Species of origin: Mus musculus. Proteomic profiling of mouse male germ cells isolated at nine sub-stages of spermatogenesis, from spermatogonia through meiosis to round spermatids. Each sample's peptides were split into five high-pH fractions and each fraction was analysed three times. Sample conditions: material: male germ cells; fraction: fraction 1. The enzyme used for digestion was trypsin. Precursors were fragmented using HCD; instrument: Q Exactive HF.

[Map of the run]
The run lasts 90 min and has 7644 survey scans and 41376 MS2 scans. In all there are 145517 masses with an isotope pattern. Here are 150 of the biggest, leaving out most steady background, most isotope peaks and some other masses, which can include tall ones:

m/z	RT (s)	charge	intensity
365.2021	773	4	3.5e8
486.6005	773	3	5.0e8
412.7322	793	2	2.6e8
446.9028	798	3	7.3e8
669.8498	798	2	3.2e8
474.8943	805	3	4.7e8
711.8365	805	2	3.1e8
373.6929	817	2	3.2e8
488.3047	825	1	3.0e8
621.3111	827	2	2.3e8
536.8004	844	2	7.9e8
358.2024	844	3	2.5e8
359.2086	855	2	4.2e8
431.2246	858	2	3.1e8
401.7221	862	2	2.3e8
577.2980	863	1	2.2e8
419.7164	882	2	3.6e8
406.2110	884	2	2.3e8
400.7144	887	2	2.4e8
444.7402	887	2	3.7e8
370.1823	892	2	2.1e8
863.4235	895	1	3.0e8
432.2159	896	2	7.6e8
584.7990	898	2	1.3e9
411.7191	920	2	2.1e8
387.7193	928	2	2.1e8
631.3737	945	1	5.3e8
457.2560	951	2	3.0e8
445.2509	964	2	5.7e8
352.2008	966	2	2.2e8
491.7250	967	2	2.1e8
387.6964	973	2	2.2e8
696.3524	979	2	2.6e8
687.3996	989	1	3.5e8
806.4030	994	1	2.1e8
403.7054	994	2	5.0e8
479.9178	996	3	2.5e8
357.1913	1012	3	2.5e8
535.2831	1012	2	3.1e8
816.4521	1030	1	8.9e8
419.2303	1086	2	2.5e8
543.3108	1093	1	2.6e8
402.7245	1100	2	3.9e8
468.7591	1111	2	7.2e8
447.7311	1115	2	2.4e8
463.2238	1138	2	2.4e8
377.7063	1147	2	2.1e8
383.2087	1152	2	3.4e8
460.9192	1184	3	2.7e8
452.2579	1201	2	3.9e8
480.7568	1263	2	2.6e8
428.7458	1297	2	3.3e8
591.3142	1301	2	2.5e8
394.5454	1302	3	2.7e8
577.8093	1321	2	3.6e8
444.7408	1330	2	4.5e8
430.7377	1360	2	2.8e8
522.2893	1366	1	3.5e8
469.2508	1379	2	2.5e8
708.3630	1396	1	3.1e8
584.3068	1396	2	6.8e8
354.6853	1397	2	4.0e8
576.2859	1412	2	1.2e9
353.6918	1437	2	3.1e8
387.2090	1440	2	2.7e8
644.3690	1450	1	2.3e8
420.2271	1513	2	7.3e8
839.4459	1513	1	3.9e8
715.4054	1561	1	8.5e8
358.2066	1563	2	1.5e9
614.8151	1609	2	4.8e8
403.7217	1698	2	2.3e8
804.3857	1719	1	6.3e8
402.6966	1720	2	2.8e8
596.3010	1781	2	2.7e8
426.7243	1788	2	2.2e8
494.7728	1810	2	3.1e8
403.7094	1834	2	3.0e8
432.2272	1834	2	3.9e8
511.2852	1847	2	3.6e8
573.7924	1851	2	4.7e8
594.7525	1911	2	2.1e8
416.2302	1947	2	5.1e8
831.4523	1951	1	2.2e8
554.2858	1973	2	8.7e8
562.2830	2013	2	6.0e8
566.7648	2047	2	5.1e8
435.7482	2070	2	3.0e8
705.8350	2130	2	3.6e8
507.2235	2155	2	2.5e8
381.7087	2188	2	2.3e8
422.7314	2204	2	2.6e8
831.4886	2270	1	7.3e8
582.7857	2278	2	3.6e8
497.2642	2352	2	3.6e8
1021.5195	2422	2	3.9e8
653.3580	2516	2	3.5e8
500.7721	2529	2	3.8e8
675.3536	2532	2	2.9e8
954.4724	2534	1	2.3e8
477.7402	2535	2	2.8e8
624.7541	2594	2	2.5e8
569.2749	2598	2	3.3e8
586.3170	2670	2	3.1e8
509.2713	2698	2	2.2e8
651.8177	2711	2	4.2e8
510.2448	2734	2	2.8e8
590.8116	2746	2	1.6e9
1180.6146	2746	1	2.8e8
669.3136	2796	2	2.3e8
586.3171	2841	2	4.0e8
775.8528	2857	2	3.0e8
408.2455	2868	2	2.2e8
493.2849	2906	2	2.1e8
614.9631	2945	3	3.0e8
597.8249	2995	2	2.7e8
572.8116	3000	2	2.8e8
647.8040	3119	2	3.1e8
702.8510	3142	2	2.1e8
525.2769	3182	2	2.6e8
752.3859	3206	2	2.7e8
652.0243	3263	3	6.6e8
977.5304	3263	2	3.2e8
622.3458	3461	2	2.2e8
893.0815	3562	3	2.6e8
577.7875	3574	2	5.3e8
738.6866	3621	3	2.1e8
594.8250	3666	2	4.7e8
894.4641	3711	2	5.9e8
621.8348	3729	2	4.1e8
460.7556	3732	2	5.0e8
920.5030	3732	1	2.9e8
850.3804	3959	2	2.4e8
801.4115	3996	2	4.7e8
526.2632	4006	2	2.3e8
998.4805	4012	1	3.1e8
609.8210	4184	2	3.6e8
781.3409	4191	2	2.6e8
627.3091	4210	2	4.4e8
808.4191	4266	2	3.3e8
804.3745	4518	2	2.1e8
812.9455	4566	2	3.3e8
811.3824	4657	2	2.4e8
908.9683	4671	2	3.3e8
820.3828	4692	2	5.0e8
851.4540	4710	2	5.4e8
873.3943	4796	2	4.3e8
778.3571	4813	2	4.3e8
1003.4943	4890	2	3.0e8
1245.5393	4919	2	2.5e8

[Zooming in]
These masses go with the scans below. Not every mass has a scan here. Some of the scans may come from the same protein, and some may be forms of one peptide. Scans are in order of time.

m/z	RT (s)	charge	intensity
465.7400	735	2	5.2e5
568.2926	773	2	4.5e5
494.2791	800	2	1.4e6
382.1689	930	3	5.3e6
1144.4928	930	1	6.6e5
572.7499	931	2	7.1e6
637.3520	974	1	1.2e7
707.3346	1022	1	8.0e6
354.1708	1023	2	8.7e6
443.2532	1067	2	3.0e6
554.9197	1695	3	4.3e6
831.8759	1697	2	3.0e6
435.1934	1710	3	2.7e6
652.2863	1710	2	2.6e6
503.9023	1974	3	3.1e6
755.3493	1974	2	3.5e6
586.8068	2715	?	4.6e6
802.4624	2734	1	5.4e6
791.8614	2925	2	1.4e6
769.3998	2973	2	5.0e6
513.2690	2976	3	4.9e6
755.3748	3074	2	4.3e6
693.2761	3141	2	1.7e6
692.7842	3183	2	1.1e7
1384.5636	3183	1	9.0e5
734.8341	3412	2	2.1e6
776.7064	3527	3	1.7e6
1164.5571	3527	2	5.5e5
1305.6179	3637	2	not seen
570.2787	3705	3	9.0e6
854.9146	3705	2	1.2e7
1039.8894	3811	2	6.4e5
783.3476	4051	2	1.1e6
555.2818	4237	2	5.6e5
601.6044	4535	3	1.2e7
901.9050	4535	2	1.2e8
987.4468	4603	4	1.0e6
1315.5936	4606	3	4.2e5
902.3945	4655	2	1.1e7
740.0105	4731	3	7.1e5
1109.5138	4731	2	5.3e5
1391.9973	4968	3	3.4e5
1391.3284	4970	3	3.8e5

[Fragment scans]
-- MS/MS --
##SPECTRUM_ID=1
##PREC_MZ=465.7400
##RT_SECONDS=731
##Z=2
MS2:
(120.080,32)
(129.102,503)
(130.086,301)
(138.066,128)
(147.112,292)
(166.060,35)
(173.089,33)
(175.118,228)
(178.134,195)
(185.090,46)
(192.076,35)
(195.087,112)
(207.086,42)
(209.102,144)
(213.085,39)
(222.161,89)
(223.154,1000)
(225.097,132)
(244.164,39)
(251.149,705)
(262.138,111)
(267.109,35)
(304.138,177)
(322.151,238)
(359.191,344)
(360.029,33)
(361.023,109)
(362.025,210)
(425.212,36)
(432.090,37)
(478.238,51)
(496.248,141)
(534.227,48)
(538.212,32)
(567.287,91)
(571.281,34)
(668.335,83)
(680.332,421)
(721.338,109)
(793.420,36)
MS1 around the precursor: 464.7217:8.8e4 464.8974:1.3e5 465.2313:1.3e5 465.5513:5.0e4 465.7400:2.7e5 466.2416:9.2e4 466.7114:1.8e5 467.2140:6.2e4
Interpretation: HLPSHPDK
Match probability: 0.99
From: Long-chain fatty acid transport protein 4 (Slc27a4, Q91VE0)
Annotation:
  129.102 y1-H2O
  130.086 y1-NH3
  147.112 y1
  185.090 internal PS
  207.086 internal SH-H2O
  213.085 internal PD
  223.154 a2
  225.097 internal SH
  251.149 b2
  262.138 y2
  304.138 internal PSH-H2O
  322.151 internal PSH
  359.191 y3
  478.238 y4-H2O
  496.248 y4
  534.227 internal PSHPD
  680.332 y6
  793.420 y7

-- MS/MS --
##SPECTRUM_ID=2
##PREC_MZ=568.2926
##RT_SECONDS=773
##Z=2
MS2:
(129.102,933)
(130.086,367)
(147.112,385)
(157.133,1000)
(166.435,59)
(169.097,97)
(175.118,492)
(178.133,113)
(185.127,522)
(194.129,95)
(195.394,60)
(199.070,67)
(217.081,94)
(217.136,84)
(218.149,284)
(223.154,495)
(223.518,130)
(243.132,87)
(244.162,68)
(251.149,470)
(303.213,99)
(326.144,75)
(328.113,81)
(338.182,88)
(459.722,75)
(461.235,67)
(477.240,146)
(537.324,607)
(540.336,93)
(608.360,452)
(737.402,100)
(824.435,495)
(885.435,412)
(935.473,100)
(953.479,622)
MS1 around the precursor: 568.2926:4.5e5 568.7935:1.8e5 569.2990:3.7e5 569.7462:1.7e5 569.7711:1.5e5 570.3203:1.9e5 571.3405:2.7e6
Interpretation: HLSTHVQDAK
Match probability: 0.80
From: Coiled-coil domain-containing protein 14 (Ccdc14, Q8K2J4), if the peptide is right
Annotation:
  129.102 y1-H2O
  130.086 y1-NH3
  147.112 y1
  218.149 y2
  223.154 a2
  251.149 b2
  326.144 internal STH
  338.182 b3
  459.722 b8++
  461.235 y4
  885.435 y8

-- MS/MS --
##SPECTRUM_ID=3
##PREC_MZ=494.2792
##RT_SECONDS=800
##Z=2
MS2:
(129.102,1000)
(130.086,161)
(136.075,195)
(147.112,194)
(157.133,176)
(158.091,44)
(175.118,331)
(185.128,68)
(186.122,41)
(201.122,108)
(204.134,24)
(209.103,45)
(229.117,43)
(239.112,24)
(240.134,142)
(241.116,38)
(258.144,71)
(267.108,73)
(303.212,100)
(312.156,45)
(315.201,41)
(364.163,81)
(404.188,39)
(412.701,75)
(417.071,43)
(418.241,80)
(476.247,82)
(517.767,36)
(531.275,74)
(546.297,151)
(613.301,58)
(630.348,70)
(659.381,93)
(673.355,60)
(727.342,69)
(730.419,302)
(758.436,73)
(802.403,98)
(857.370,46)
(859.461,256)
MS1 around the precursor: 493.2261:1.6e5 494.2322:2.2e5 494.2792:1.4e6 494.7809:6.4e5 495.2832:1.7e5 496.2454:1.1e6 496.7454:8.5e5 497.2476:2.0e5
Interpretation: KEAIQATAR
Match probability: 0.99
From: Aspartyl aminopeptidase (Dnpep, Q9Z2W0)
Annotation:
  158.091 y1-NH3
  175.118 y1
  240.134 b2-H2O
  241.116 b2-NH3
  258.144 b2
  312.156 b3-NH3
  418.241 y4
  546.297 y5
  659.381 y6
  730.419 y7
  859.461 y8

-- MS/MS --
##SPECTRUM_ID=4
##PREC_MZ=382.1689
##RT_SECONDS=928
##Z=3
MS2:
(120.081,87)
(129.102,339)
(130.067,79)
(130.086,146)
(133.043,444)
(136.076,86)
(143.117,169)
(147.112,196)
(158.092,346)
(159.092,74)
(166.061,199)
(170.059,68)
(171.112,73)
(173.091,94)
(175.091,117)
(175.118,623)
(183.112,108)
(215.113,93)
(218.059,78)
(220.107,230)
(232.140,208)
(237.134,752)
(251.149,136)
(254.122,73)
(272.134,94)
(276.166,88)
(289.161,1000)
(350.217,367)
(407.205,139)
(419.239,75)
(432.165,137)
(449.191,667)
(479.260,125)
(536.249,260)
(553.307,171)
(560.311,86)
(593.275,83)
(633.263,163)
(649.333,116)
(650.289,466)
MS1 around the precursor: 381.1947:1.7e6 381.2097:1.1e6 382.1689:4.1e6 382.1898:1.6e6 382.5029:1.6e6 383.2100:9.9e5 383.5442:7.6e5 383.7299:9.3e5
Interpretation: VHLEGC[+57.0215]C[+57.0215]GGR
Match probability: 0.99
From: Peptidyl-prolyl cis-trans isomerase FKBP5 (Fkbp5, Q64378)
Annotation:
  133.043 immonium C(cam)
  158.092 y1-NH3
  175.118 y1
  215.113 y2-NH3
  218.059 internal GC[+57.0215]
  232.140 y2
  237.134 b2
  251.149 internal HL
  272.134 y3-NH3
  289.161 y3
  350.217 b3
  432.165 y4-NH3
  449.191 y4
  479.260 b4

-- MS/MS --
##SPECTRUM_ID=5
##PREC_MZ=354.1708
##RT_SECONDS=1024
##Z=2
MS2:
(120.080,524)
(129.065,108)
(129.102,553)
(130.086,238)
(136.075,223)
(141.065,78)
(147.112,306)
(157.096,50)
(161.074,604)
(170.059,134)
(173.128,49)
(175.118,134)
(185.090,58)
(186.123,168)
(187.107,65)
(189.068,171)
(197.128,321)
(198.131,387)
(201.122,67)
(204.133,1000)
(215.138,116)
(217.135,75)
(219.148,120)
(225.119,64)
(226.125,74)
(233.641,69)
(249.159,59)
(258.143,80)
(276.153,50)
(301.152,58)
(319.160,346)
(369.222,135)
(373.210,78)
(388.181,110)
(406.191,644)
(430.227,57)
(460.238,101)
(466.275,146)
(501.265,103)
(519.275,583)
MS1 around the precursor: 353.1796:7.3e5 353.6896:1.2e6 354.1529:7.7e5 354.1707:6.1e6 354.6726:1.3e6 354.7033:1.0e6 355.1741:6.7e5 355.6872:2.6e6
Interpretation: GMLSDGK
Match probability: 0.99
From: Peptidyl-prolyl cis-trans isomerase FKBP5 (Fkbp5, Q64378)
Annotation:
  129.102 y1-H2O
  130.086 y1-NH3
  147.112 y1
  161.074 a2
  173.128 internal LS-CO
  186.123 y2-H2O
  187.107 y2-NH3
  189.068 b2
  201.122 internal LS
  204.133 y2
  301.152 y3-H2O
  319.160 y3
  388.181 y4-H2O
  406.191 y4
  501.265 y5-H2O
  519.275 y5

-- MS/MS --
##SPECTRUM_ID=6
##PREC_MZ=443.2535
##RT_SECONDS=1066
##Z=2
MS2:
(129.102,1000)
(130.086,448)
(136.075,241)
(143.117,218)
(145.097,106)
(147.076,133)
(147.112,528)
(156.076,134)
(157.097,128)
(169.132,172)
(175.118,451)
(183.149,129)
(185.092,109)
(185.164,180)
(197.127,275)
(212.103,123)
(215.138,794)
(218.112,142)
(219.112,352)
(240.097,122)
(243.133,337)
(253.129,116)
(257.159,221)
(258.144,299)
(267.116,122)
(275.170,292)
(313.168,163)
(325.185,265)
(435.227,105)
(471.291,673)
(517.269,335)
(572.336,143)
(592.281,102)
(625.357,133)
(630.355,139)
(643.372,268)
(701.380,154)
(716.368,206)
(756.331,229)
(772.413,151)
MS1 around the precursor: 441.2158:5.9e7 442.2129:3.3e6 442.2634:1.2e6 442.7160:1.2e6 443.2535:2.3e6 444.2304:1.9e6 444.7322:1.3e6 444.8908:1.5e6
Interpretation: LEATPVQK
Match probability: 0.99
From: MAP7 domain-containing protein 1 (Map7d1, A2AJI0)
Annotation:
  129.102 y1-H2O
  130.086 y1-NH3
  147.112 y1
  215.138 a2
  243.133 b2
  257.159 y2-H2O
  258.144 y2-NH3
  275.170 y2
  325.185 internal PVQ
  471.291 y4
  572.336 y5
  625.357 y6-H2O
  643.372 y6
  772.413 y7

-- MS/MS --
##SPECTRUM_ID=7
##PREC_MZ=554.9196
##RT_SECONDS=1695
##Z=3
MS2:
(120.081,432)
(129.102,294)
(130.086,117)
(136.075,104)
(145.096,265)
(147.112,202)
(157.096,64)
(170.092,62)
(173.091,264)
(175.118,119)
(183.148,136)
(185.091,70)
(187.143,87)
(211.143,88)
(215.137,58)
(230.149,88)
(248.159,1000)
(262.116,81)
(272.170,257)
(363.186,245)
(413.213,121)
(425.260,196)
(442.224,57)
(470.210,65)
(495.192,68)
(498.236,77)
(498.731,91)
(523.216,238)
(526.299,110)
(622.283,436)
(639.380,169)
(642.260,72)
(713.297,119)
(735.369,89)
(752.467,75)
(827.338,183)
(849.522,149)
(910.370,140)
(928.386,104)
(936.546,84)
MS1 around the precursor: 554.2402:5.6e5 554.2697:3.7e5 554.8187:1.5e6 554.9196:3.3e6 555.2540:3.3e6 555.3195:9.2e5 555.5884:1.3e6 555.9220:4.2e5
Interpretation: FNAHGDANTIVC[+57.0215]N[+0.9840]TK
Match probability: 0.99
From: Galectin-1 (Lgals1, P16045)
Annotation:
  120.081 immonium F
  129.102 y1-H2O
  130.086 y1-NH3
  147.112 y1
  173.091 y3-H2O++
  187.143 internal TI-CO
  215.137 internal TI
  230.149 y2-H2O
  248.159 y2
  262.116 b2
  363.186 y3
  470.210 b4
  523.216 y4
  622.283 y5
  642.260 b6
  713.297 b7
  735.369 y6
  827.338 b8
  910.370 b9-H2O
  928.386 b9

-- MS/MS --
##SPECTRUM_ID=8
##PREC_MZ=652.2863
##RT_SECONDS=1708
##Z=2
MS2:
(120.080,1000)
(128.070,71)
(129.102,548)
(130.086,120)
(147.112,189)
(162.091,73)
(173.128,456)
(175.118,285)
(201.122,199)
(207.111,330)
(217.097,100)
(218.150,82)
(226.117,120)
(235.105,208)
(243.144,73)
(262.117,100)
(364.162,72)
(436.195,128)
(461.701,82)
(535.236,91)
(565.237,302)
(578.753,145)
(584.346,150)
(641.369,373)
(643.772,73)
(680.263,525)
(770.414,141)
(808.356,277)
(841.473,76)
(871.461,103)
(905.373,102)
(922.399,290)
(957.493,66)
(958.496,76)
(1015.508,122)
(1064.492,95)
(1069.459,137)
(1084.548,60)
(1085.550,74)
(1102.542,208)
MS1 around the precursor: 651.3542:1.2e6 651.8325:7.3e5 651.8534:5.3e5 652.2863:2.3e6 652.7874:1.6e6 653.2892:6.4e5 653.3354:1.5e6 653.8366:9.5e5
Interpretation: FSFNKDETC[+57.0215]R
Match probability: 0.99
From: Transmembrane 9 superfamily member (Tm9sf5, A2AFI6)
Annotation:
  120.080 immonium F
  175.118 y1
  207.111 a2
  217.097 b2-H2O
  235.105 b2
  243.144 internal NK
  262.117 internal FN
  364.162 b3-H2O
  436.195 y3
  461.701 y7++
  535.236 y8++
  565.237 y4
  578.753 y9++
  643.772 precursor-NH3++
  680.263 y5
  808.356 y6
  905.373 y7-NH3
  922.399 y7
  1069.459 y8

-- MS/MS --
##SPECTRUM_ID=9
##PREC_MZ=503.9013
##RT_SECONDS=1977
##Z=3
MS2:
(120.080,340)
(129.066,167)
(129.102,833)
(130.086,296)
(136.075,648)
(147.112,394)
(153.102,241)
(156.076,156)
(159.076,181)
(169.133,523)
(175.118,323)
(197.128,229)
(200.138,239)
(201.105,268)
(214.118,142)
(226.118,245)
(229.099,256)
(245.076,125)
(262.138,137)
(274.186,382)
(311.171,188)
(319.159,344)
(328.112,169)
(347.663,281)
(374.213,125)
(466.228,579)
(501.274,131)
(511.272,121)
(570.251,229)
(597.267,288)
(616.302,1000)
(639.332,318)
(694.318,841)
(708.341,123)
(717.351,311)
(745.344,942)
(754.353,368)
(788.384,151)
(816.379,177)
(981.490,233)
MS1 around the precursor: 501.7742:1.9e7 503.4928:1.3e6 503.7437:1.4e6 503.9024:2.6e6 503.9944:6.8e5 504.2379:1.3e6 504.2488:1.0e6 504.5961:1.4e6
Interpretation: RVGTSDEAPMFGDK
Match probability: 0.99
From: Peptidyl-prolyl cis-trans isomerase FKBP5 (Fkbp5, Q64378)
Annotation:
  120.080 b2-NH3++
  129.102 y1-H2O
  130.086 y1-NH3
  147.112 y1
  159.076 internal GT
  201.105 internal PM-CO
  229.099 internal PM
  245.076 internal DE
  262.138 y2
  319.159 y3
  347.663 y6++
  466.228 y4
  501.274 b5
  597.267 y5
  616.302 b6
  694.318 y6
  717.351 a7
  745.344 b7
  788.384 a8
  816.379 b8
Probable co-eluting peptide: KNPDDYTPVNIDGAHAQR/4 at m/z 503.49, with y1 175.118, y3 374.213, y4 511.272, b5 570.251, y6 639.332, y7 754.353

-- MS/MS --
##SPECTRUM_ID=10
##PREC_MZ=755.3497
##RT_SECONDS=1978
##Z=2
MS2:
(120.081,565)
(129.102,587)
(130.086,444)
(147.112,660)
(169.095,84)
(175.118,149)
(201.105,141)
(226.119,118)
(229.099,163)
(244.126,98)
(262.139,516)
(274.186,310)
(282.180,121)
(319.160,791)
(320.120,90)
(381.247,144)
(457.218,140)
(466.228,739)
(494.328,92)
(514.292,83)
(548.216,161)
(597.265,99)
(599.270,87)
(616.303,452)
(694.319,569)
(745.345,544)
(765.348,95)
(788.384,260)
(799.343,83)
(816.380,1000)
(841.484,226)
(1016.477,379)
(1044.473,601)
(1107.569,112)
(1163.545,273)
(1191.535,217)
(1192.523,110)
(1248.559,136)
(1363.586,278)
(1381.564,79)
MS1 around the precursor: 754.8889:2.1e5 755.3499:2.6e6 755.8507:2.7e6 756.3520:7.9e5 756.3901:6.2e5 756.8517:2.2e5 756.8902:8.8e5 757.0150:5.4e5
Same neutral mass as scan 9, at another charge and at about the same time. Recurring here: that scan's b7, b8, y1, y2, y3, y4, y5 and y6.
Interpretation: RVGTSDEAPMFGDK
Match probability: 0.99
From: Peptidyl-prolyl cis-trans isomerase FKBP5 (Fkbp5, Q64378)
Annotation:
  120.081 immonium F
  129.102 y1-H2O
  130.086 y1-NH3
  147.112 y1
  169.095 internal AP
  201.105 internal PM-CO
  229.099 internal PM
  244.126 y2-H2O
  262.139 y2
  319.160 y3
  320.120 internal FGD
  457.218 b9++
  466.228 y4
  548.216 internal PMFGD
  597.265 y5
  616.303 b6
  694.319 y6
  745.345 b7
  788.384 a8
  816.380 b8
  1016.477 a10
  1044.473 b10
  1163.545 a11
  1191.535 b11
  1248.559 b12
  1363.586 b13

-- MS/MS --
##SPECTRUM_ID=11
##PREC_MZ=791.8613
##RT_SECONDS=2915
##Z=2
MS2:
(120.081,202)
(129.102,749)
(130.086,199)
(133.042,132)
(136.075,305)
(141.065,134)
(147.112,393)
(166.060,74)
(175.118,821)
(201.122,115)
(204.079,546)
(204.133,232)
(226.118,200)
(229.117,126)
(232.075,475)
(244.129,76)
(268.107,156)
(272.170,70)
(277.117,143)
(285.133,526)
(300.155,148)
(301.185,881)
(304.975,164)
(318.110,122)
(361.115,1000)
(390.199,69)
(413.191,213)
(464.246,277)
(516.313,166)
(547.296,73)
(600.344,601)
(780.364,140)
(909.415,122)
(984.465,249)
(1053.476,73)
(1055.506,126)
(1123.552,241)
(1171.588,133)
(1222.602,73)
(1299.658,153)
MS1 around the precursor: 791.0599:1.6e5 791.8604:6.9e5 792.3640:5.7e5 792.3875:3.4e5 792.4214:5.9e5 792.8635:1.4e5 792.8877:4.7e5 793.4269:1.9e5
Interpretation: C[+57.0215]AEVTLEGQMYPGK
Match probability: 0.99
From: LRP chaperone MESD (Mesd, Q9ERE7)
Annotation:
  129.102 y1-H2O
  130.086 y1-NH3
  133.042 a1
  136.075 immonium Y
  147.112 y1
  201.122 internal VT
  204.079 a2
  204.133 y2
  229.117 internal EV
  232.075 b2
  300.155 internal AEV
  301.185 y3
  361.115 b3
  464.246 y4
  780.364 y7
  909.415 y8
  1123.552 y10
  1222.602 y11

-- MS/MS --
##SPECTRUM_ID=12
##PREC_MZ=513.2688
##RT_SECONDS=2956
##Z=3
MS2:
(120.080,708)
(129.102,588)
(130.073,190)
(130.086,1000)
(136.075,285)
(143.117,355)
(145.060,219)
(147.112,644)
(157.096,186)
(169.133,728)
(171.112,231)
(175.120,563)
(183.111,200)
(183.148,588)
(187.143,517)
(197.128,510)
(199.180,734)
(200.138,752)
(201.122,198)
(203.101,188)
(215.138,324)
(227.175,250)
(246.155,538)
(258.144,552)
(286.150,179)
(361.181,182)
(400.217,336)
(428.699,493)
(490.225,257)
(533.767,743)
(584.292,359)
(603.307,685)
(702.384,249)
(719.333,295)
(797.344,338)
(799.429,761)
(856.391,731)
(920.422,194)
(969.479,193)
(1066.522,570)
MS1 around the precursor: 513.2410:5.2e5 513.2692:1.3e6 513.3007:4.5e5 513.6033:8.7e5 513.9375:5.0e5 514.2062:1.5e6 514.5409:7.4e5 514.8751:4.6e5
Interpretation: SGIITPIHEQWEK
Match probability: 0.99
From: Proteasome inhibitor PI31 subunit (Psmf1, Q8BHL8)
Annotation:
  129.102 y1-H2O
  130.086 y1-NH3
  145.060 b2
  147.112 y1
  258.144 b3
  428.699 y6++
  533.767 y8++
  584.292 y9++
  719.333 y5
  856.391 y6
  969.479 y7
  1066.522 y8

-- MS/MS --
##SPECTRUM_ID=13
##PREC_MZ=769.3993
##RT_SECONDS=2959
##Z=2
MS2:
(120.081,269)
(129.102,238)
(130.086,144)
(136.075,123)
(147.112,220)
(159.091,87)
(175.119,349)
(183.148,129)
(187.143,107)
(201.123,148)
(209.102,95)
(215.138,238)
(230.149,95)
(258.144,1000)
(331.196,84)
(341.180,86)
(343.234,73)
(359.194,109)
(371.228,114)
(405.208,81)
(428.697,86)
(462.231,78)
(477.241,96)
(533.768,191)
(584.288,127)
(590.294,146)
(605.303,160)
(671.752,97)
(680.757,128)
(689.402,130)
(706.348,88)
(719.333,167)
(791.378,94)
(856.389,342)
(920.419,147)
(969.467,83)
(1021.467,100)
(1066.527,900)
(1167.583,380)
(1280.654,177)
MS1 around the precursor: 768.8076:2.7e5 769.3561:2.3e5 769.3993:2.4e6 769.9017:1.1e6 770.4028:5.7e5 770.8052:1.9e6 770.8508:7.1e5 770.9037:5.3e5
The same neutral mass as scan 12, in a different charge state and at about the same time. The peaks in common include that scan's y1, y5, y6, y6++, y7, y8, y8++ and y9++.
Interpretation: SGIITPIHEQWEK
Match probability: 0.99
From: Proteasome inhibitor PI31 subunit (Psmf1, Q8BHL8)
Annotation:
  129.102 y1-H2O
  130.086 y1-NH3
  147.112 y1
  159.091 immonium W
  187.143 internal IT-CO
  215.138 internal IT
  230.149 a3
  258.144 b3
  343.234 a4
  371.228 b4
  428.697 y6++
  462.231 y3
  477.241 internal PIHE
  533.768 y8++
  584.288 y9++
  590.294 y4
  605.303 internal PIHEQ
  719.333 y5
  791.378 internal PIHEQW
  856.389 y6
  969.467 y7
  1066.527 y8
  1167.583 y9
  1280.654 y10

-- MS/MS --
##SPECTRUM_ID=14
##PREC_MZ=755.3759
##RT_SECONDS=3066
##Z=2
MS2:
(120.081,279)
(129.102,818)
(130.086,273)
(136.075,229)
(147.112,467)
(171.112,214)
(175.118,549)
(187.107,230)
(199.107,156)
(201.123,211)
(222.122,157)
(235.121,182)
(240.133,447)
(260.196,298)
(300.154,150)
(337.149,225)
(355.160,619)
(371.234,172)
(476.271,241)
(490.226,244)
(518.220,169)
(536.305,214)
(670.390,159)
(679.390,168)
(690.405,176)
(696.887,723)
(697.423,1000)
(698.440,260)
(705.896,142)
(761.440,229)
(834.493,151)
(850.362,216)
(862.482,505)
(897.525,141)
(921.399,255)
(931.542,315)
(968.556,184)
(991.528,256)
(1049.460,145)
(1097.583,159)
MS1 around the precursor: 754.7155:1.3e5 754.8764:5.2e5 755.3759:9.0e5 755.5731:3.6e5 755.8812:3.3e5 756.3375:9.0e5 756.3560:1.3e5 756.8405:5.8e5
Interpretation: MTKTDPAPMAPPPR
Match probability: 0.30
From: CAP-Gly domain-containing linker protein 3 (Clip3, B9EHT4), if the peptide is right
Annotation:
  175.118 y1

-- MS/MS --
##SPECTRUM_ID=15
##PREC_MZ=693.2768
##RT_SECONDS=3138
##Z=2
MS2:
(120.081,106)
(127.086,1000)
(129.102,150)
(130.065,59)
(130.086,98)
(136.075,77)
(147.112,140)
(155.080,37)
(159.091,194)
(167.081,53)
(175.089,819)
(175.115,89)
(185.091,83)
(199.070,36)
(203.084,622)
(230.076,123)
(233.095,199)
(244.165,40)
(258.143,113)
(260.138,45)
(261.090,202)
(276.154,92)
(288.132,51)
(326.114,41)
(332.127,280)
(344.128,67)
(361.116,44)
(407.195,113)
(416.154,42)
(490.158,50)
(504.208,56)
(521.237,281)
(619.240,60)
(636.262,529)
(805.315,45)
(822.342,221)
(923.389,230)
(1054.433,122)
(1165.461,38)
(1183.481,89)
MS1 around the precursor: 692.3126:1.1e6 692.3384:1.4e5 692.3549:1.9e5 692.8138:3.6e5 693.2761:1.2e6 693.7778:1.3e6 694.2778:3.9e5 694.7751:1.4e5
Interpretation: AMEMTWN[+0.9840]NMEK
Match probability: 0.95
From: Nucleolar transcription factor 1 (Ubtf, P25976)
Annotation:
  129.102 y1-H2O
  130.086 y1-NH3
  147.112 y1
  159.091 immonium W
  175.089 a2
  203.084 b2
  230.076 internal N[+0.9840]N
  233.095 internal MT
  258.143 y2-H2O
  260.138 internal TW-CO
  261.090 internal ME
  276.154 y2
  288.132 internal TW
  332.127 b3
  361.116 internal N[+0.9840]NM
  407.195 y3
  416.154 internal WN[+0.9840]N
  490.158 internal N[+0.9840]NME
  504.208 y4-NH3
  521.237 y4
  619.240 y5-NH3
  636.262 y5
  805.315 y6-NH3
  822.342 y6
  923.389 y7
  1054.433 y8
  1165.461 y9-H2O
  1183.481 y9

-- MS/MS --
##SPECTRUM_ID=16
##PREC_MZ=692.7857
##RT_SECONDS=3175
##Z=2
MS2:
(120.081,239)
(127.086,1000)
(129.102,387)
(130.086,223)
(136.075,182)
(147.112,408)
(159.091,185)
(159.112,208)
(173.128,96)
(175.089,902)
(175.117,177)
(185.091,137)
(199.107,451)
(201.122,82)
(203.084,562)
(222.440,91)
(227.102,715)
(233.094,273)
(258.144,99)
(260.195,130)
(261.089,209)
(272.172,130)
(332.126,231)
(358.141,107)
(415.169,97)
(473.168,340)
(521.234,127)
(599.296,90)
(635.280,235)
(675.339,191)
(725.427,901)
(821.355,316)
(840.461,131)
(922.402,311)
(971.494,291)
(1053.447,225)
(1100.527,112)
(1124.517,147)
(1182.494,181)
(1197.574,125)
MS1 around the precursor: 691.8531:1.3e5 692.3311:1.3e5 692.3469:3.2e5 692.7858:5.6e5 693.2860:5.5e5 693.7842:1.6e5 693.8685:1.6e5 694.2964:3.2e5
Against scan 15, this peptide measures about 0.98 Da lighter. Shared peaks include scan 15's b2, b3, y1 and y4. Shifted by that mass: that scan's y5 to 635.280, y6 to 821.355, y7 to 922.402, y8 to 1053.447, y9 to 1182.494.
Interpretation: AMEMTWNNMEK
Match probability: 0.99
From: Nucleolar transcription factor 1 (Ubtf, P25976)
Annotation:
  129.102 y1-H2O
  130.086 y1-NH3
  147.112 y1
  159.091 immonium W
  175.089 a2
  203.084 b2
  258.144 y2-H2O
  332.126 b3
  415.169 internal WNN
  521.234 y4
  635.280 y5
  821.355 y6
  922.402 y7
  1053.447 y8
  1182.494 y9

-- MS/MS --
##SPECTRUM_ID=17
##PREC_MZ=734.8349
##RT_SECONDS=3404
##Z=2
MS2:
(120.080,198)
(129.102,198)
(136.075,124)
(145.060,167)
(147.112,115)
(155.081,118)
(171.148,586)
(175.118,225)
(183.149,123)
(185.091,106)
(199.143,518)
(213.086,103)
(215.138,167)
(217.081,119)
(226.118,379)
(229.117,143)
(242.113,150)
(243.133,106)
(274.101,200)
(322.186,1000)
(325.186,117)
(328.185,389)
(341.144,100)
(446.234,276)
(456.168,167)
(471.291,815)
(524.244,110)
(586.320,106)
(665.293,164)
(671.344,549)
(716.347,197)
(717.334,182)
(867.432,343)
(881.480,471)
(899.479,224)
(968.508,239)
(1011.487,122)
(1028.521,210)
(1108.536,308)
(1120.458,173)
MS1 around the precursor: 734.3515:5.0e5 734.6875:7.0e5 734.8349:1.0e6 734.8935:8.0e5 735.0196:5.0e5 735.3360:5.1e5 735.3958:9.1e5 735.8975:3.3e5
Interpretation: SGESPGSPFVSN[+0.9840]FR
Match probability: 0.99
From: Isoform 4 of TSC22 domain family protein 3 (Tsc22d3, Q9Z2S7-4) (or a close relative)
Annotation:
  120.080 immonium F
  145.060 b2
  175.118 y1
  242.113 internal SPG
  274.101 b3
  322.186 y2
  524.244 y4
  867.432 y7
  1011.487 y9
  1108.536 y10

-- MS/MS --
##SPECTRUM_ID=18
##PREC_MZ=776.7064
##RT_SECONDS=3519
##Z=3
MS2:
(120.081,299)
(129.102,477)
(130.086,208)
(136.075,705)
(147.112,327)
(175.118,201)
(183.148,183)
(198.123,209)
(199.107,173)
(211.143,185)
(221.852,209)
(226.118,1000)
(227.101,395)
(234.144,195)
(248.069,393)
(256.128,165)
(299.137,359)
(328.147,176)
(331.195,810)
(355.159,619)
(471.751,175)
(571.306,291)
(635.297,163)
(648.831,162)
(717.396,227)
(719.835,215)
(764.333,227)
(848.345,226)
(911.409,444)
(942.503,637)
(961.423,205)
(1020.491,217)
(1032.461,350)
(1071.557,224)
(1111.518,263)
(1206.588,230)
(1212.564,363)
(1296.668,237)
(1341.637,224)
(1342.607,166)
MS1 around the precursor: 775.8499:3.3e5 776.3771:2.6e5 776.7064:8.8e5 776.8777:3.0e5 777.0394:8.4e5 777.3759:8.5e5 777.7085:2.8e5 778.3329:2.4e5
Interpretation: DSMQKEELAPQEPQWSLPSK
Match probability: 0.90
From: MAP7 domain-containing protein 1 (Map7d1, A2AJI0)
Annotation:
  129.102 y1-H2O
  130.086 y1-NH3
  147.112 y1
  234.144 y2
  331.195 y3
  355.159 internal PQE
  471.751 y8++
  648.831 y11++
  717.396 y6
  848.345 b7
  942.503 y8
  961.423 b8
  1032.461 b9
  1071.557 y9
  1111.518 b10-H2O
  1296.668 y11

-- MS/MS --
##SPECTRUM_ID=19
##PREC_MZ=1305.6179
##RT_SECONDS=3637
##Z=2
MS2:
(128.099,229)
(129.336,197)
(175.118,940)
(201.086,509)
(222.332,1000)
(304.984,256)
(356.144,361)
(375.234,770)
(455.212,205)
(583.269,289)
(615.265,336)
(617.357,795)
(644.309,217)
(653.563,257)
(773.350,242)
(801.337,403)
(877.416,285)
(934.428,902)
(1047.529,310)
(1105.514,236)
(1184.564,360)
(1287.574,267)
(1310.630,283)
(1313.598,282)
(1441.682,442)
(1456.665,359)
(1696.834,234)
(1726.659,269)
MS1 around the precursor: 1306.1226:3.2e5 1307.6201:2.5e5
Interpretation: EALSPEEVQSVQEHLGYHSDSLR
Match probability: 0.90
From: Anamorsin (Ciapin1, Q8WTY4)
Annotation:
  175.118 y1
  201.086 b2
  356.144 internal PEE
  375.234 y3
  455.212 internal PEEV
  583.269 internal PEEVQ
  773.350 b14-H2O++
  877.416 y7
  934.428 y8
  1047.529 y9
  1105.514 y19++
  1184.564 y10
  1313.598 y11
  1441.682 y12

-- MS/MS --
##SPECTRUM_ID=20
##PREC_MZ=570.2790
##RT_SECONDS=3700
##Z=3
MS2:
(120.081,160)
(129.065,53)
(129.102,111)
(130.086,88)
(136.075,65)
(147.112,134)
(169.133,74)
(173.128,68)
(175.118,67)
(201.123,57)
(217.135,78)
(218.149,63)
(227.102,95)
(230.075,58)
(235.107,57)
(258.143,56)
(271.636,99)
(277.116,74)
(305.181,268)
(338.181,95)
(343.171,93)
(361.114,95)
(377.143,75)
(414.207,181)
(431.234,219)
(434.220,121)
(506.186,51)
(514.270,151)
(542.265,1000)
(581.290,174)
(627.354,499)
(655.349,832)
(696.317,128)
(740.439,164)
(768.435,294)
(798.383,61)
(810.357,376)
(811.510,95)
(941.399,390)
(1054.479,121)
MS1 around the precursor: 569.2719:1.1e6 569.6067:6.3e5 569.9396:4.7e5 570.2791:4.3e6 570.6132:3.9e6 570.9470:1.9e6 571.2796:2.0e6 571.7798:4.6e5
Interpretation: RGEAQLLMNDFESAK
Match probability: 0.99
From: Peptidyl-prolyl cis-trans isomerase FKBP5 (Fkbp5, Q64378)
Annotation:
  120.081 immonium F
  129.102 y1-H2O
  130.086 y1-NH3
  147.112 y1
  201.123 y2-NH3
  218.149 y2
  230.075 internal ND
  271.636 b5++
  277.116 internal FE
  305.181 y3
  343.171 b3
  361.114 internal MND
  377.143 internal NDF
  414.207 b4
  434.220 y4
  506.186 internal NDFE
  514.270 a5
  542.265 b5
  581.290 y5
  627.354 a6
  655.349 b6
  696.317 y6
  740.439 a7
  768.435 b7
  810.357 y7
  941.399 y8
  1054.479 y9

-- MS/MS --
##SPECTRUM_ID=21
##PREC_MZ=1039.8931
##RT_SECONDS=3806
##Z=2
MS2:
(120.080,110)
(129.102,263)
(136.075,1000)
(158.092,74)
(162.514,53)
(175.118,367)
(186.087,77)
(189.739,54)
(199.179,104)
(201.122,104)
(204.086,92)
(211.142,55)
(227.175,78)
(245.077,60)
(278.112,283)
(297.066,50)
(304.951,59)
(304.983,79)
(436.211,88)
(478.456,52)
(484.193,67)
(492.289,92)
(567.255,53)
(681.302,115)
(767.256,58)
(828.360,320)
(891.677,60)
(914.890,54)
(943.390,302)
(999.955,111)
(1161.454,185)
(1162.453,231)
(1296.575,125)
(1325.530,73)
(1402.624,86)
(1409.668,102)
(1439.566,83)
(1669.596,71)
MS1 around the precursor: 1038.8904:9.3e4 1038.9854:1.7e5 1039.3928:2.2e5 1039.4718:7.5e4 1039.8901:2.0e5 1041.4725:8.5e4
Interpretation: not identified

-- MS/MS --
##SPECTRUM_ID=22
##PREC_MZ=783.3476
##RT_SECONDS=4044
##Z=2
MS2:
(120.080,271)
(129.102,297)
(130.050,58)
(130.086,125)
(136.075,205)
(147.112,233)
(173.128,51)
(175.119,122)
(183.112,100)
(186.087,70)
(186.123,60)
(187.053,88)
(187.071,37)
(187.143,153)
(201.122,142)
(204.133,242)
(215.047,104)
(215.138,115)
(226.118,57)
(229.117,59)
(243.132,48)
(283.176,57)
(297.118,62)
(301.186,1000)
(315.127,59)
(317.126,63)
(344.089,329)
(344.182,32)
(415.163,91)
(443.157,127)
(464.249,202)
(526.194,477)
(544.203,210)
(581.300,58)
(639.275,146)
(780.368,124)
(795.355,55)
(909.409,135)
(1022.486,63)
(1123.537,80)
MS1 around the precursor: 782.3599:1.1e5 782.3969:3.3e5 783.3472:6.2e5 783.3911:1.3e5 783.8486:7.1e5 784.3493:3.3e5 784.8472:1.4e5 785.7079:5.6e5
Relative to scan 11, the neutral mass is about 17.03 Da lighter. The peaks in common include that scan's y1, y2, y3, y4, y7, y8 and y10. Shifted by that mass: scan 11's b2 to 215.047, b3 to 344.089.
Interpretation: C[+39.9949]AEVTLEGQMYPGK
Match probability: 0.75
From: LRP chaperone MESD (Mesd, Q9ERE7), if the peptide is right
Annotation:
  129.102 y1-H2O
  130.086 y1-NH3
  136.075 immonium Y
  147.112 y1
  173.128 internal VT-CO
  183.112 internal VT-H2O
  186.087 internal GQ
  186.123 y2-H2O
  187.053 a2
  187.071 internal EG
  187.143 internal TL-CO
  201.122 internal VT
  204.133 y2
  215.047 b2
  215.138 internal TL
  229.117 internal EV
  243.132 internal LE
  283.176 y3-H2O
  297.118 internal EGQ-H2O
  301.186 y3
  315.127 internal EGQ
  317.126 internal GQM
  344.089 b3
  344.182 internal TLE
  415.163 a4
  443.157 b4
  464.249 y4
  526.194 b5-H2O
  544.203 b5
  639.275 b6-H2O
  780.368 y7
  909.409 y8
  1022.486 y9
  1123.537 y10

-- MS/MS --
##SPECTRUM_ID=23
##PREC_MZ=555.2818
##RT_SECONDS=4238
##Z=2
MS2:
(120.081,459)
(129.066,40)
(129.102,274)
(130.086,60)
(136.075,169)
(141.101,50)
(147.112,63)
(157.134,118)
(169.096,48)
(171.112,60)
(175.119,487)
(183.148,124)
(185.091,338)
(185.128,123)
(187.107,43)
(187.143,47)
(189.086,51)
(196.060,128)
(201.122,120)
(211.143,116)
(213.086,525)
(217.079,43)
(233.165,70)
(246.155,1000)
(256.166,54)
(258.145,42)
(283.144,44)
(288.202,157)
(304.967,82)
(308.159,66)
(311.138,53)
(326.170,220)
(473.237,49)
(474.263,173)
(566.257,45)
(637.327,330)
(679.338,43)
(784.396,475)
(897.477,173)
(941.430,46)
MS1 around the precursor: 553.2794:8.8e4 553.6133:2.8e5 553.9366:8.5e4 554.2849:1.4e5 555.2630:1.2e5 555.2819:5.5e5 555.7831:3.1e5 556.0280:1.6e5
Interpretation: DPLFYLDAR
Match probability: 0.99
From: Long-chain fatty acid transport protein 4 (Slc27a4, Q91VE0)
Annotation:
  120.081 immonium F
  136.075 immonium Y
  175.119 y1
  183.148 internal PL-CO
  185.091 a2
  211.143 internal PL
  213.086 b2
  246.155 y2
  283.144 internal FY-CO
  308.159 b3-H2O
  311.138 internal FY
  326.170 b3
  473.237 b4
  474.263 y4
  637.327 y5
  784.396 y6
  897.477 y7

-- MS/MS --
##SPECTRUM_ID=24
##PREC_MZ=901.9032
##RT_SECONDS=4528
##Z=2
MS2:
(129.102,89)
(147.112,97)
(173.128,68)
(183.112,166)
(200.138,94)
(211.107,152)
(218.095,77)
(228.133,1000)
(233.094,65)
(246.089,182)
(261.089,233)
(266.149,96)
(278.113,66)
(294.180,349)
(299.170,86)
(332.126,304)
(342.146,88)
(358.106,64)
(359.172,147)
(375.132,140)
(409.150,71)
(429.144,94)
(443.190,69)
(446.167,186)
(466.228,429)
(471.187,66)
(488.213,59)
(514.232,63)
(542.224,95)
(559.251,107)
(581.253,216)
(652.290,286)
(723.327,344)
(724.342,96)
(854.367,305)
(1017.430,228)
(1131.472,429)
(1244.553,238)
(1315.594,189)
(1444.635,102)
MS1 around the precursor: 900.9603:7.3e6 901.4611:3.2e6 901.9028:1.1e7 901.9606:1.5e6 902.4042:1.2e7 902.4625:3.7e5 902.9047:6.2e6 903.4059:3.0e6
Interpretation: LNMEAINYMAADGDFK
Match probability: 0.99
From: Galectin-1 (Lgals1, P16045)
Annotation:
  129.102 y1-H2O
  147.112 y1
  200.138 a2
  211.107 b2-NH3
  218.095 internal NM-CO
  228.133 b2
  233.094 internal ME-CO
  246.089 internal NM
  261.089 internal ME
  278.113 internal NY
  294.180 y2
  299.170 internal AIN
  332.126 internal MEA
  342.146 b3-NH3
  359.172 b3
  375.132 internal NME
  409.150 internal NYM
  446.167 internal NMEA
  466.228 y4
  471.187 b4-NH3
  488.213 b4
  542.224 b5-NH3
  559.251 b5
  581.253 y5
  652.290 y6
  723.327 y7
  854.367 y8
  1017.430 y9
  1131.472 y10
  1244.553 y11
  1315.594 y12
  1444.635 y13

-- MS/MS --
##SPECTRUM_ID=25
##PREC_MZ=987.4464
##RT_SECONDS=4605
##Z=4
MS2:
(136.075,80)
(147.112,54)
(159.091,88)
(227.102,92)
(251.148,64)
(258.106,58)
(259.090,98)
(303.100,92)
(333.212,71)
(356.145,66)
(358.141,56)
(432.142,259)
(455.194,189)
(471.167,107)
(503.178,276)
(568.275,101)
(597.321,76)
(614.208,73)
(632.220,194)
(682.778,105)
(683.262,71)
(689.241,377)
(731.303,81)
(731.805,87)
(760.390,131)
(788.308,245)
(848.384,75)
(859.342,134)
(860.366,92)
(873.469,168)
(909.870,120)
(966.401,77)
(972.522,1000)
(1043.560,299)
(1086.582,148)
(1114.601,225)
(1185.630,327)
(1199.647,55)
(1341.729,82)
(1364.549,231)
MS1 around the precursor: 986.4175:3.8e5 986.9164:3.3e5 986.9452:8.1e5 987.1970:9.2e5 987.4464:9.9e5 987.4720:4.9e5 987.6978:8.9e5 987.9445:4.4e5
Interpretation: HLDEDHLTC[+57.0215]NEPPMEIPEEDTENLNVIYTYSVK with an M+2 precursor
Match probability: 0.85
From: Transmembrane 9 superfamily member (Tm9sf5, A2AFI6)
Annotation:
  136.075 immonium Y
  147.112 y1
  251.148 b2
  333.212 y3
  356.145 internal PEE
  358.141 internal PME
  455.194 internal EPPM
  471.167 internal PEED
  568.275 internal PPMEI
  597.321 y5
  682.778 b11++
  731.303 b12++
  731.805 b12++ iso1
  760.390 y6
  873.469 y7
  909.870 b15++
  1086.582 y9
  1364.549 b11

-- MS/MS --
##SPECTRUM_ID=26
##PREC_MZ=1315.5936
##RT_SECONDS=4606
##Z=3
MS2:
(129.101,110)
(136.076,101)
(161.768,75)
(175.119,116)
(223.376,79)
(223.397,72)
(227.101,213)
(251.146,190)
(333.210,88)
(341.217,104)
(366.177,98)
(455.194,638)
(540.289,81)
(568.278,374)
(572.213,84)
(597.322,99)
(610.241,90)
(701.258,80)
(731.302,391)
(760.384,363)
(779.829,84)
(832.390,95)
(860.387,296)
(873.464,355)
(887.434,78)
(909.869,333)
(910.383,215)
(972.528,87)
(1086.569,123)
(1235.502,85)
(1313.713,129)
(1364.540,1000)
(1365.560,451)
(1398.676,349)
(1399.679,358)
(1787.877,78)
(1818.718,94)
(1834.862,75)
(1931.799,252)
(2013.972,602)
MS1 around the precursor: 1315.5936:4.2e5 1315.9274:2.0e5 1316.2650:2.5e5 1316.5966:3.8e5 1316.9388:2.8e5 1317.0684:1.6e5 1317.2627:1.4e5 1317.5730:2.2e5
Interpretation: HLDEDHLTC[+57.0215]NEPPMEIPEEDTENLNVIYTYSVK
Match probability: 0.99
From: Transmembrane 9 superfamily member (Tm9sf5, A2AFI6)
Annotation:
  129.101 y1-H2O
  136.076 immonium Y
  227.101 internal EP
  251.146 b2
  333.210 y3
  366.177 b3
  455.194 internal EPPM
  568.278 internal PPMEI
  572.213 internal PEEDT
  597.322 y5
  610.241 b5
  701.258 internal PEEDTE
  731.302 b12++
  760.384 y6
  779.829 b13++
  832.390 a7
  860.387 b7
  873.464 y7
  909.869 b15++
  972.528 y8
  1086.569 y9
  1235.502 b10
  1313.713 y11
  1364.540 b11
  1787.877 y15
  1818.718 b15
  1931.799 b16
  2013.972 y17

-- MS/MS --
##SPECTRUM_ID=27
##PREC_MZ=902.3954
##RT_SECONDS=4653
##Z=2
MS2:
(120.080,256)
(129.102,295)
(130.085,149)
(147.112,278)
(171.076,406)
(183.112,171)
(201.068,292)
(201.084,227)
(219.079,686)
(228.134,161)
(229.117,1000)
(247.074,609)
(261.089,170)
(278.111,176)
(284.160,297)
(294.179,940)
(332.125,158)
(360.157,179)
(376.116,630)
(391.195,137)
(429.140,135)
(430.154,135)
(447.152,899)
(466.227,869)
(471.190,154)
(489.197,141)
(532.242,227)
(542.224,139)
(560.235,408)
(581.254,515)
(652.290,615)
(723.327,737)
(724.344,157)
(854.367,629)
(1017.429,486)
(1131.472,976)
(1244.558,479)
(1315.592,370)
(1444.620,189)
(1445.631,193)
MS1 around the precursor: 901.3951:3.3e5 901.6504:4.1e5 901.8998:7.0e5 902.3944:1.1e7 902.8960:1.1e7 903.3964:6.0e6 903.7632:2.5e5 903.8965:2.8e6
Relative to scan 24, this peptide measures about 0.98 Da heavier. Recurring here: that scan's y5, y6, y7, y8, y9, y10, y11 and y12. Moved by the same mass: scan 24's b2 to 229.117, b3 to 360.157, b4 to 489.197, b5 to 560.235.
Interpretation: LN[+0.9840]MEAINYMAADGDFK
Match probability: 0.95
From: Galectin-1 (Lgals1, P16045)
Annotation:
  120.080 immonium F
  129.102 y1-H2O
  130.085 y1-NH3
  147.112 y1
  201.084 internal EA
  219.079 internal N[+0.9840]M-CO
  228.134 internal IN
  229.117 b2
  247.074 internal N[+0.9840]M
  261.089 internal ME
  278.111 internal NY
  294.179 y2
  332.125 internal MEA
  360.157 b3
  376.116 internal N[+0.9840]ME
  391.195 y3-H2O
  447.152 internal N[+0.9840]MEA
  466.227 y4
  471.190 b4-H2O
  489.197 b4
  532.242 a5
  542.224 b5-H2O
  560.235 b5
  581.254 y5
  652.290 y6
  723.327 y7
  854.367 y8
  1017.429 y9
  1131.472 y10
  1244.558 y11
  1315.592 y12

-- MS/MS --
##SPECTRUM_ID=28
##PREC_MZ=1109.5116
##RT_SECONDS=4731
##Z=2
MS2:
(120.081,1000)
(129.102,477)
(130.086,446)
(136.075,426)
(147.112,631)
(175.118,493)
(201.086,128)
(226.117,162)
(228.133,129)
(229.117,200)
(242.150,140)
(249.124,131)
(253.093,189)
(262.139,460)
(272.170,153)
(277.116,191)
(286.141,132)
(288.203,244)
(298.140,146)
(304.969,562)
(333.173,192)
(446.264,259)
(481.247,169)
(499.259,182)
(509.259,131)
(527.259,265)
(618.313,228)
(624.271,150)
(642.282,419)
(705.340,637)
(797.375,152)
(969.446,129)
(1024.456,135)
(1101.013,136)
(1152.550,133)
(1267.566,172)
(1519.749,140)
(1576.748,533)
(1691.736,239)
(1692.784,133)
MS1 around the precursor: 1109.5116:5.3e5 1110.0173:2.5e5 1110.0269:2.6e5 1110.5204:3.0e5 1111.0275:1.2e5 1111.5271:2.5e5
Interpretation: EFLHN[+0.9840]GPDLQDFVSGDLADK
Match probability: 0.99
From: Lipoyl synthase, mitochondrial (Lias, Q99M04)
Annotation:
  120.081 immonium F
  129.102 y1-H2O
  130.086 y1-NH3
  147.112 y1
  229.117 internal DL
  242.150 internal LQ
  249.124 a2
  253.093 internal HN[+0.9840]
  262.139 y2
  277.116 b2
  286.141 internal GDL
  333.173 y3
  446.264 y4
  509.259 b4-H2O
  527.259 b4
  618.313 y6
  624.271 b5-H2O
  642.282 b5
  705.340 y7
  1024.456 b9
  1101.013 precursor-NH3++
  1152.550 b10
  1267.566 b11
  1519.749 y14
  1576.748 y15

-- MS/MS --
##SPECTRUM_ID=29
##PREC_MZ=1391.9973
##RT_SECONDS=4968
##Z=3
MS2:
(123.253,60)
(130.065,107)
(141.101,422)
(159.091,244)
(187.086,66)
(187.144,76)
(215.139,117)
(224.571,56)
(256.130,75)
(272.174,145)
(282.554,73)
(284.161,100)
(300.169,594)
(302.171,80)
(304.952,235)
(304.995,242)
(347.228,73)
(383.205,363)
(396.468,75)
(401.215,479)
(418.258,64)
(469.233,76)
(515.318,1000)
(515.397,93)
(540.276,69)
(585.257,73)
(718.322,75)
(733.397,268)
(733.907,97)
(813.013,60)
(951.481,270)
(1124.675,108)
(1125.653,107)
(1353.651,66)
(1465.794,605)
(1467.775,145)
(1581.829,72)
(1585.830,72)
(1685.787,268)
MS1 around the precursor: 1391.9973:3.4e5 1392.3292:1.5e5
Interpretation: LWTLSANDMEDDSVDLIDSDELLDPEDLKRPDPASLK with an M+3 precursor
Match probability: 0.60
From: Anamorsin (Ciapin1, Q8WTY4), if the peptide is right
Annotation:
  159.091 immonium W
  187.144 internal TL-CO
  215.139 internal TL
  256.130 internal PAS
  272.174 a2
  284.161 internal TLS-H2O
  300.169 b2
  302.171 internal TLS
  347.228 y3
  383.205 b3-H2O
  401.215 b3
  418.258 y4
  515.318 y5
  733.397 y13++
  1124.675 y10
  1465.794 y13

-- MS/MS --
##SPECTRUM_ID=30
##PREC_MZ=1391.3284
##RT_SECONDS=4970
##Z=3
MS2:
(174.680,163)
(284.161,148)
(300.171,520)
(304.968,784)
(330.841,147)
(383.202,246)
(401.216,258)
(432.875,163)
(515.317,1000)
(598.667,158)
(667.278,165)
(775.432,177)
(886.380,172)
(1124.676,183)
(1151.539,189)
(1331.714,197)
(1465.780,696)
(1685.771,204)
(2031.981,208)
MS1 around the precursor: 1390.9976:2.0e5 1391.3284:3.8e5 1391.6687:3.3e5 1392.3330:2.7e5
Interpretation: LWTLSANDMEDDSVDLIDSDELLDPEDLKRPDPASLK with an M+1 precursor
Match probability: 0.60
From: Anamorsin (Ciapin1, Q8WTY4), if the peptide is right
Annotation:
  300.171 b2
  383.202 b3-H2O
  401.216 b3
  515.317 y5
  1124.676 y10
  1465.780 y13

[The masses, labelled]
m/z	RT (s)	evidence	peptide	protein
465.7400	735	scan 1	HLPSHPDK	Slc27a4
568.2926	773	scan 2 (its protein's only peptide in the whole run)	HLSTHVQDAK (uncertain)	Ccdc14, if the peptide is right (rests on one peptide)
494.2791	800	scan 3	KEAIQATAR	Dnpep
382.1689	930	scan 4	VHLEGC[+57.0215]C[+57.0215]GGR	Fkbp5
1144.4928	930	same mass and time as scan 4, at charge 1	VHLEGC[+57.0215]C[+57.0215]GGR	Fkbp5
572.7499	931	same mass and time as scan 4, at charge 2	VHLEGC[+57.0215]C[+57.0215]GGR	Fkbp5
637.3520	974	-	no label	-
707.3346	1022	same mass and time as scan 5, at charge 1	GMLSDGK	Fkbp5
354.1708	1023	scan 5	GMLSDGK	Fkbp5
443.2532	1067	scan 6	LEATPVQK	Map7d1
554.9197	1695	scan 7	FNAHGDANTIVC[+57.0215]N[+0.9840]TK	Lgals1
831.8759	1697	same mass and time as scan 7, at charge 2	FNAHGDANTIVC[+57.0215]N[+0.9840]TK	Lgals1
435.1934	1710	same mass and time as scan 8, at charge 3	FSFNKDETC[+57.0215]R	Tm9sf5
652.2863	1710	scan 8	FSFNKDETC[+57.0215]R	Tm9sf5
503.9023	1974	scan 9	RVGTSDEAPMFGDK	Fkbp5
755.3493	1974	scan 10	RVGTSDEAPMFGDK	Fkbp5
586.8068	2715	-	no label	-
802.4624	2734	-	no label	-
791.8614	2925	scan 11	C[+57.0215]AEVTLEGQMYPGK	Mesd
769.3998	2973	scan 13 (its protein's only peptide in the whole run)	SGIITPIHEQWEK	Psmf1 (rests on one peptide)
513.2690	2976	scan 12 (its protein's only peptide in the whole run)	SGIITPIHEQWEK	Psmf1 (rests on one peptide)
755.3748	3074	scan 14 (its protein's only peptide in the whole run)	MTKTDPAPMAPPPR (only a guess)	Clip3, if the peptide is right (rests on one peptide)
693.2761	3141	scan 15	AMEMTWN[+0.9840]NMEK	Ubtf
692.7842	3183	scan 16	AMEMTWNNMEK	Ubtf
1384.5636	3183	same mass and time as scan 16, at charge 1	AMEMTWNNMEK	Ubtf
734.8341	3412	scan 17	SGESPGSPFVSN[+0.9840]FR	Tsc22d3 (or a close relative)
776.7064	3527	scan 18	DSMQKEELAPQEPQWSLPSK	Map7d1
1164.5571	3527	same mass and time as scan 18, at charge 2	DSMQKEELAPQEPQWSLPSK	Map7d1
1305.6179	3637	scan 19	EALSPEEVQSVQEHLGYHSDSLR	Ciapin1
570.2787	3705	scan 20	RGEAQLLMNDFESAK	Fkbp5
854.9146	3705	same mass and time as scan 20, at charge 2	RGEAQLLMNDFESAK	Fkbp5
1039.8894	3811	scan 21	no label	-
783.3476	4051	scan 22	C[+39.9949]AEVTLEGQMYPGK (uncertain)	Mesd, if the peptide is right
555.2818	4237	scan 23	DPLFYLDAR	Slc27a4
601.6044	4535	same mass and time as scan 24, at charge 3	LNMEAINYMAADGDFK	Lgals1
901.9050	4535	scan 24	LNMEAINYMAADGDFK	Lgals1
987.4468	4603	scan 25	HLDEDHLTC[+57.0215]NEPPMEIPEEDTENLNVIYTYSVK with an M+2 precursor	Tm9sf5
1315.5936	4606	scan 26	HLDEDHLTC[+57.0215]NEPPMEIPEEDTENLNVIYTYSVK	Tm9sf5
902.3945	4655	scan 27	LN[+0.9840]MEAINYMAADGDFK	Lgals1
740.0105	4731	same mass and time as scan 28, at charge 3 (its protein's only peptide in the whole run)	EFLHN[+0.9840]GPDLQDFVSGDLADK	Lias (rests on one peptide)
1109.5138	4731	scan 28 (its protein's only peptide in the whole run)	EFLHN[+0.9840]GPDLQDFVSGDLADK	Lias (rests on one peptide)
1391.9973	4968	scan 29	LWTLSANDMEDDSVDLIDSDELLDPEDLKRPDPASLK with an M+3 precursor (uncertain)	Ciapin1, if the peptide is right
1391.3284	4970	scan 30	LWTLSANDMEDDSVDLIDSDELLDPEDLKRPDPASLK with an M+1 precursor (uncertain)	Ciapin1, if the peptide is right

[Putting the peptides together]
- Scans 1 and 23: 2 peptides of Long-chain fatty acid transport protein 4 (Slc27a4, Q91VE0). These scans cover residues 228-235 and 613-621 of its 643 residues.
- Scans 4, 5, 9, 10 and 20: 4 peptides of Peptidyl-prolyl cis-trans isomerase FKBP5 (Fkbp5, Q64378). These scans cover residues 39-52, 59-65, 170-179 and 357-371 of its 456 residues.
- Scans 6 and 18: 2 peptides of MAP7 domain-containing protein 1 (Map7d1, A2AJI0). These scans cover residues 409-416 and 764-783 of its 846 residues.
- Scans 7, 24 and 27: 2 peptides of Galectin-1 (Lgals1, P16045). These scans cover residues 50-64 and 113-128 of its 135 residues.
- Scans 8, 25 and 26: 2 peptides of Transmembrane 9 superfamily member (Tm9sf5, A2AFI6). These scans cover residues 120-129 and 251-283 of its 671 residues.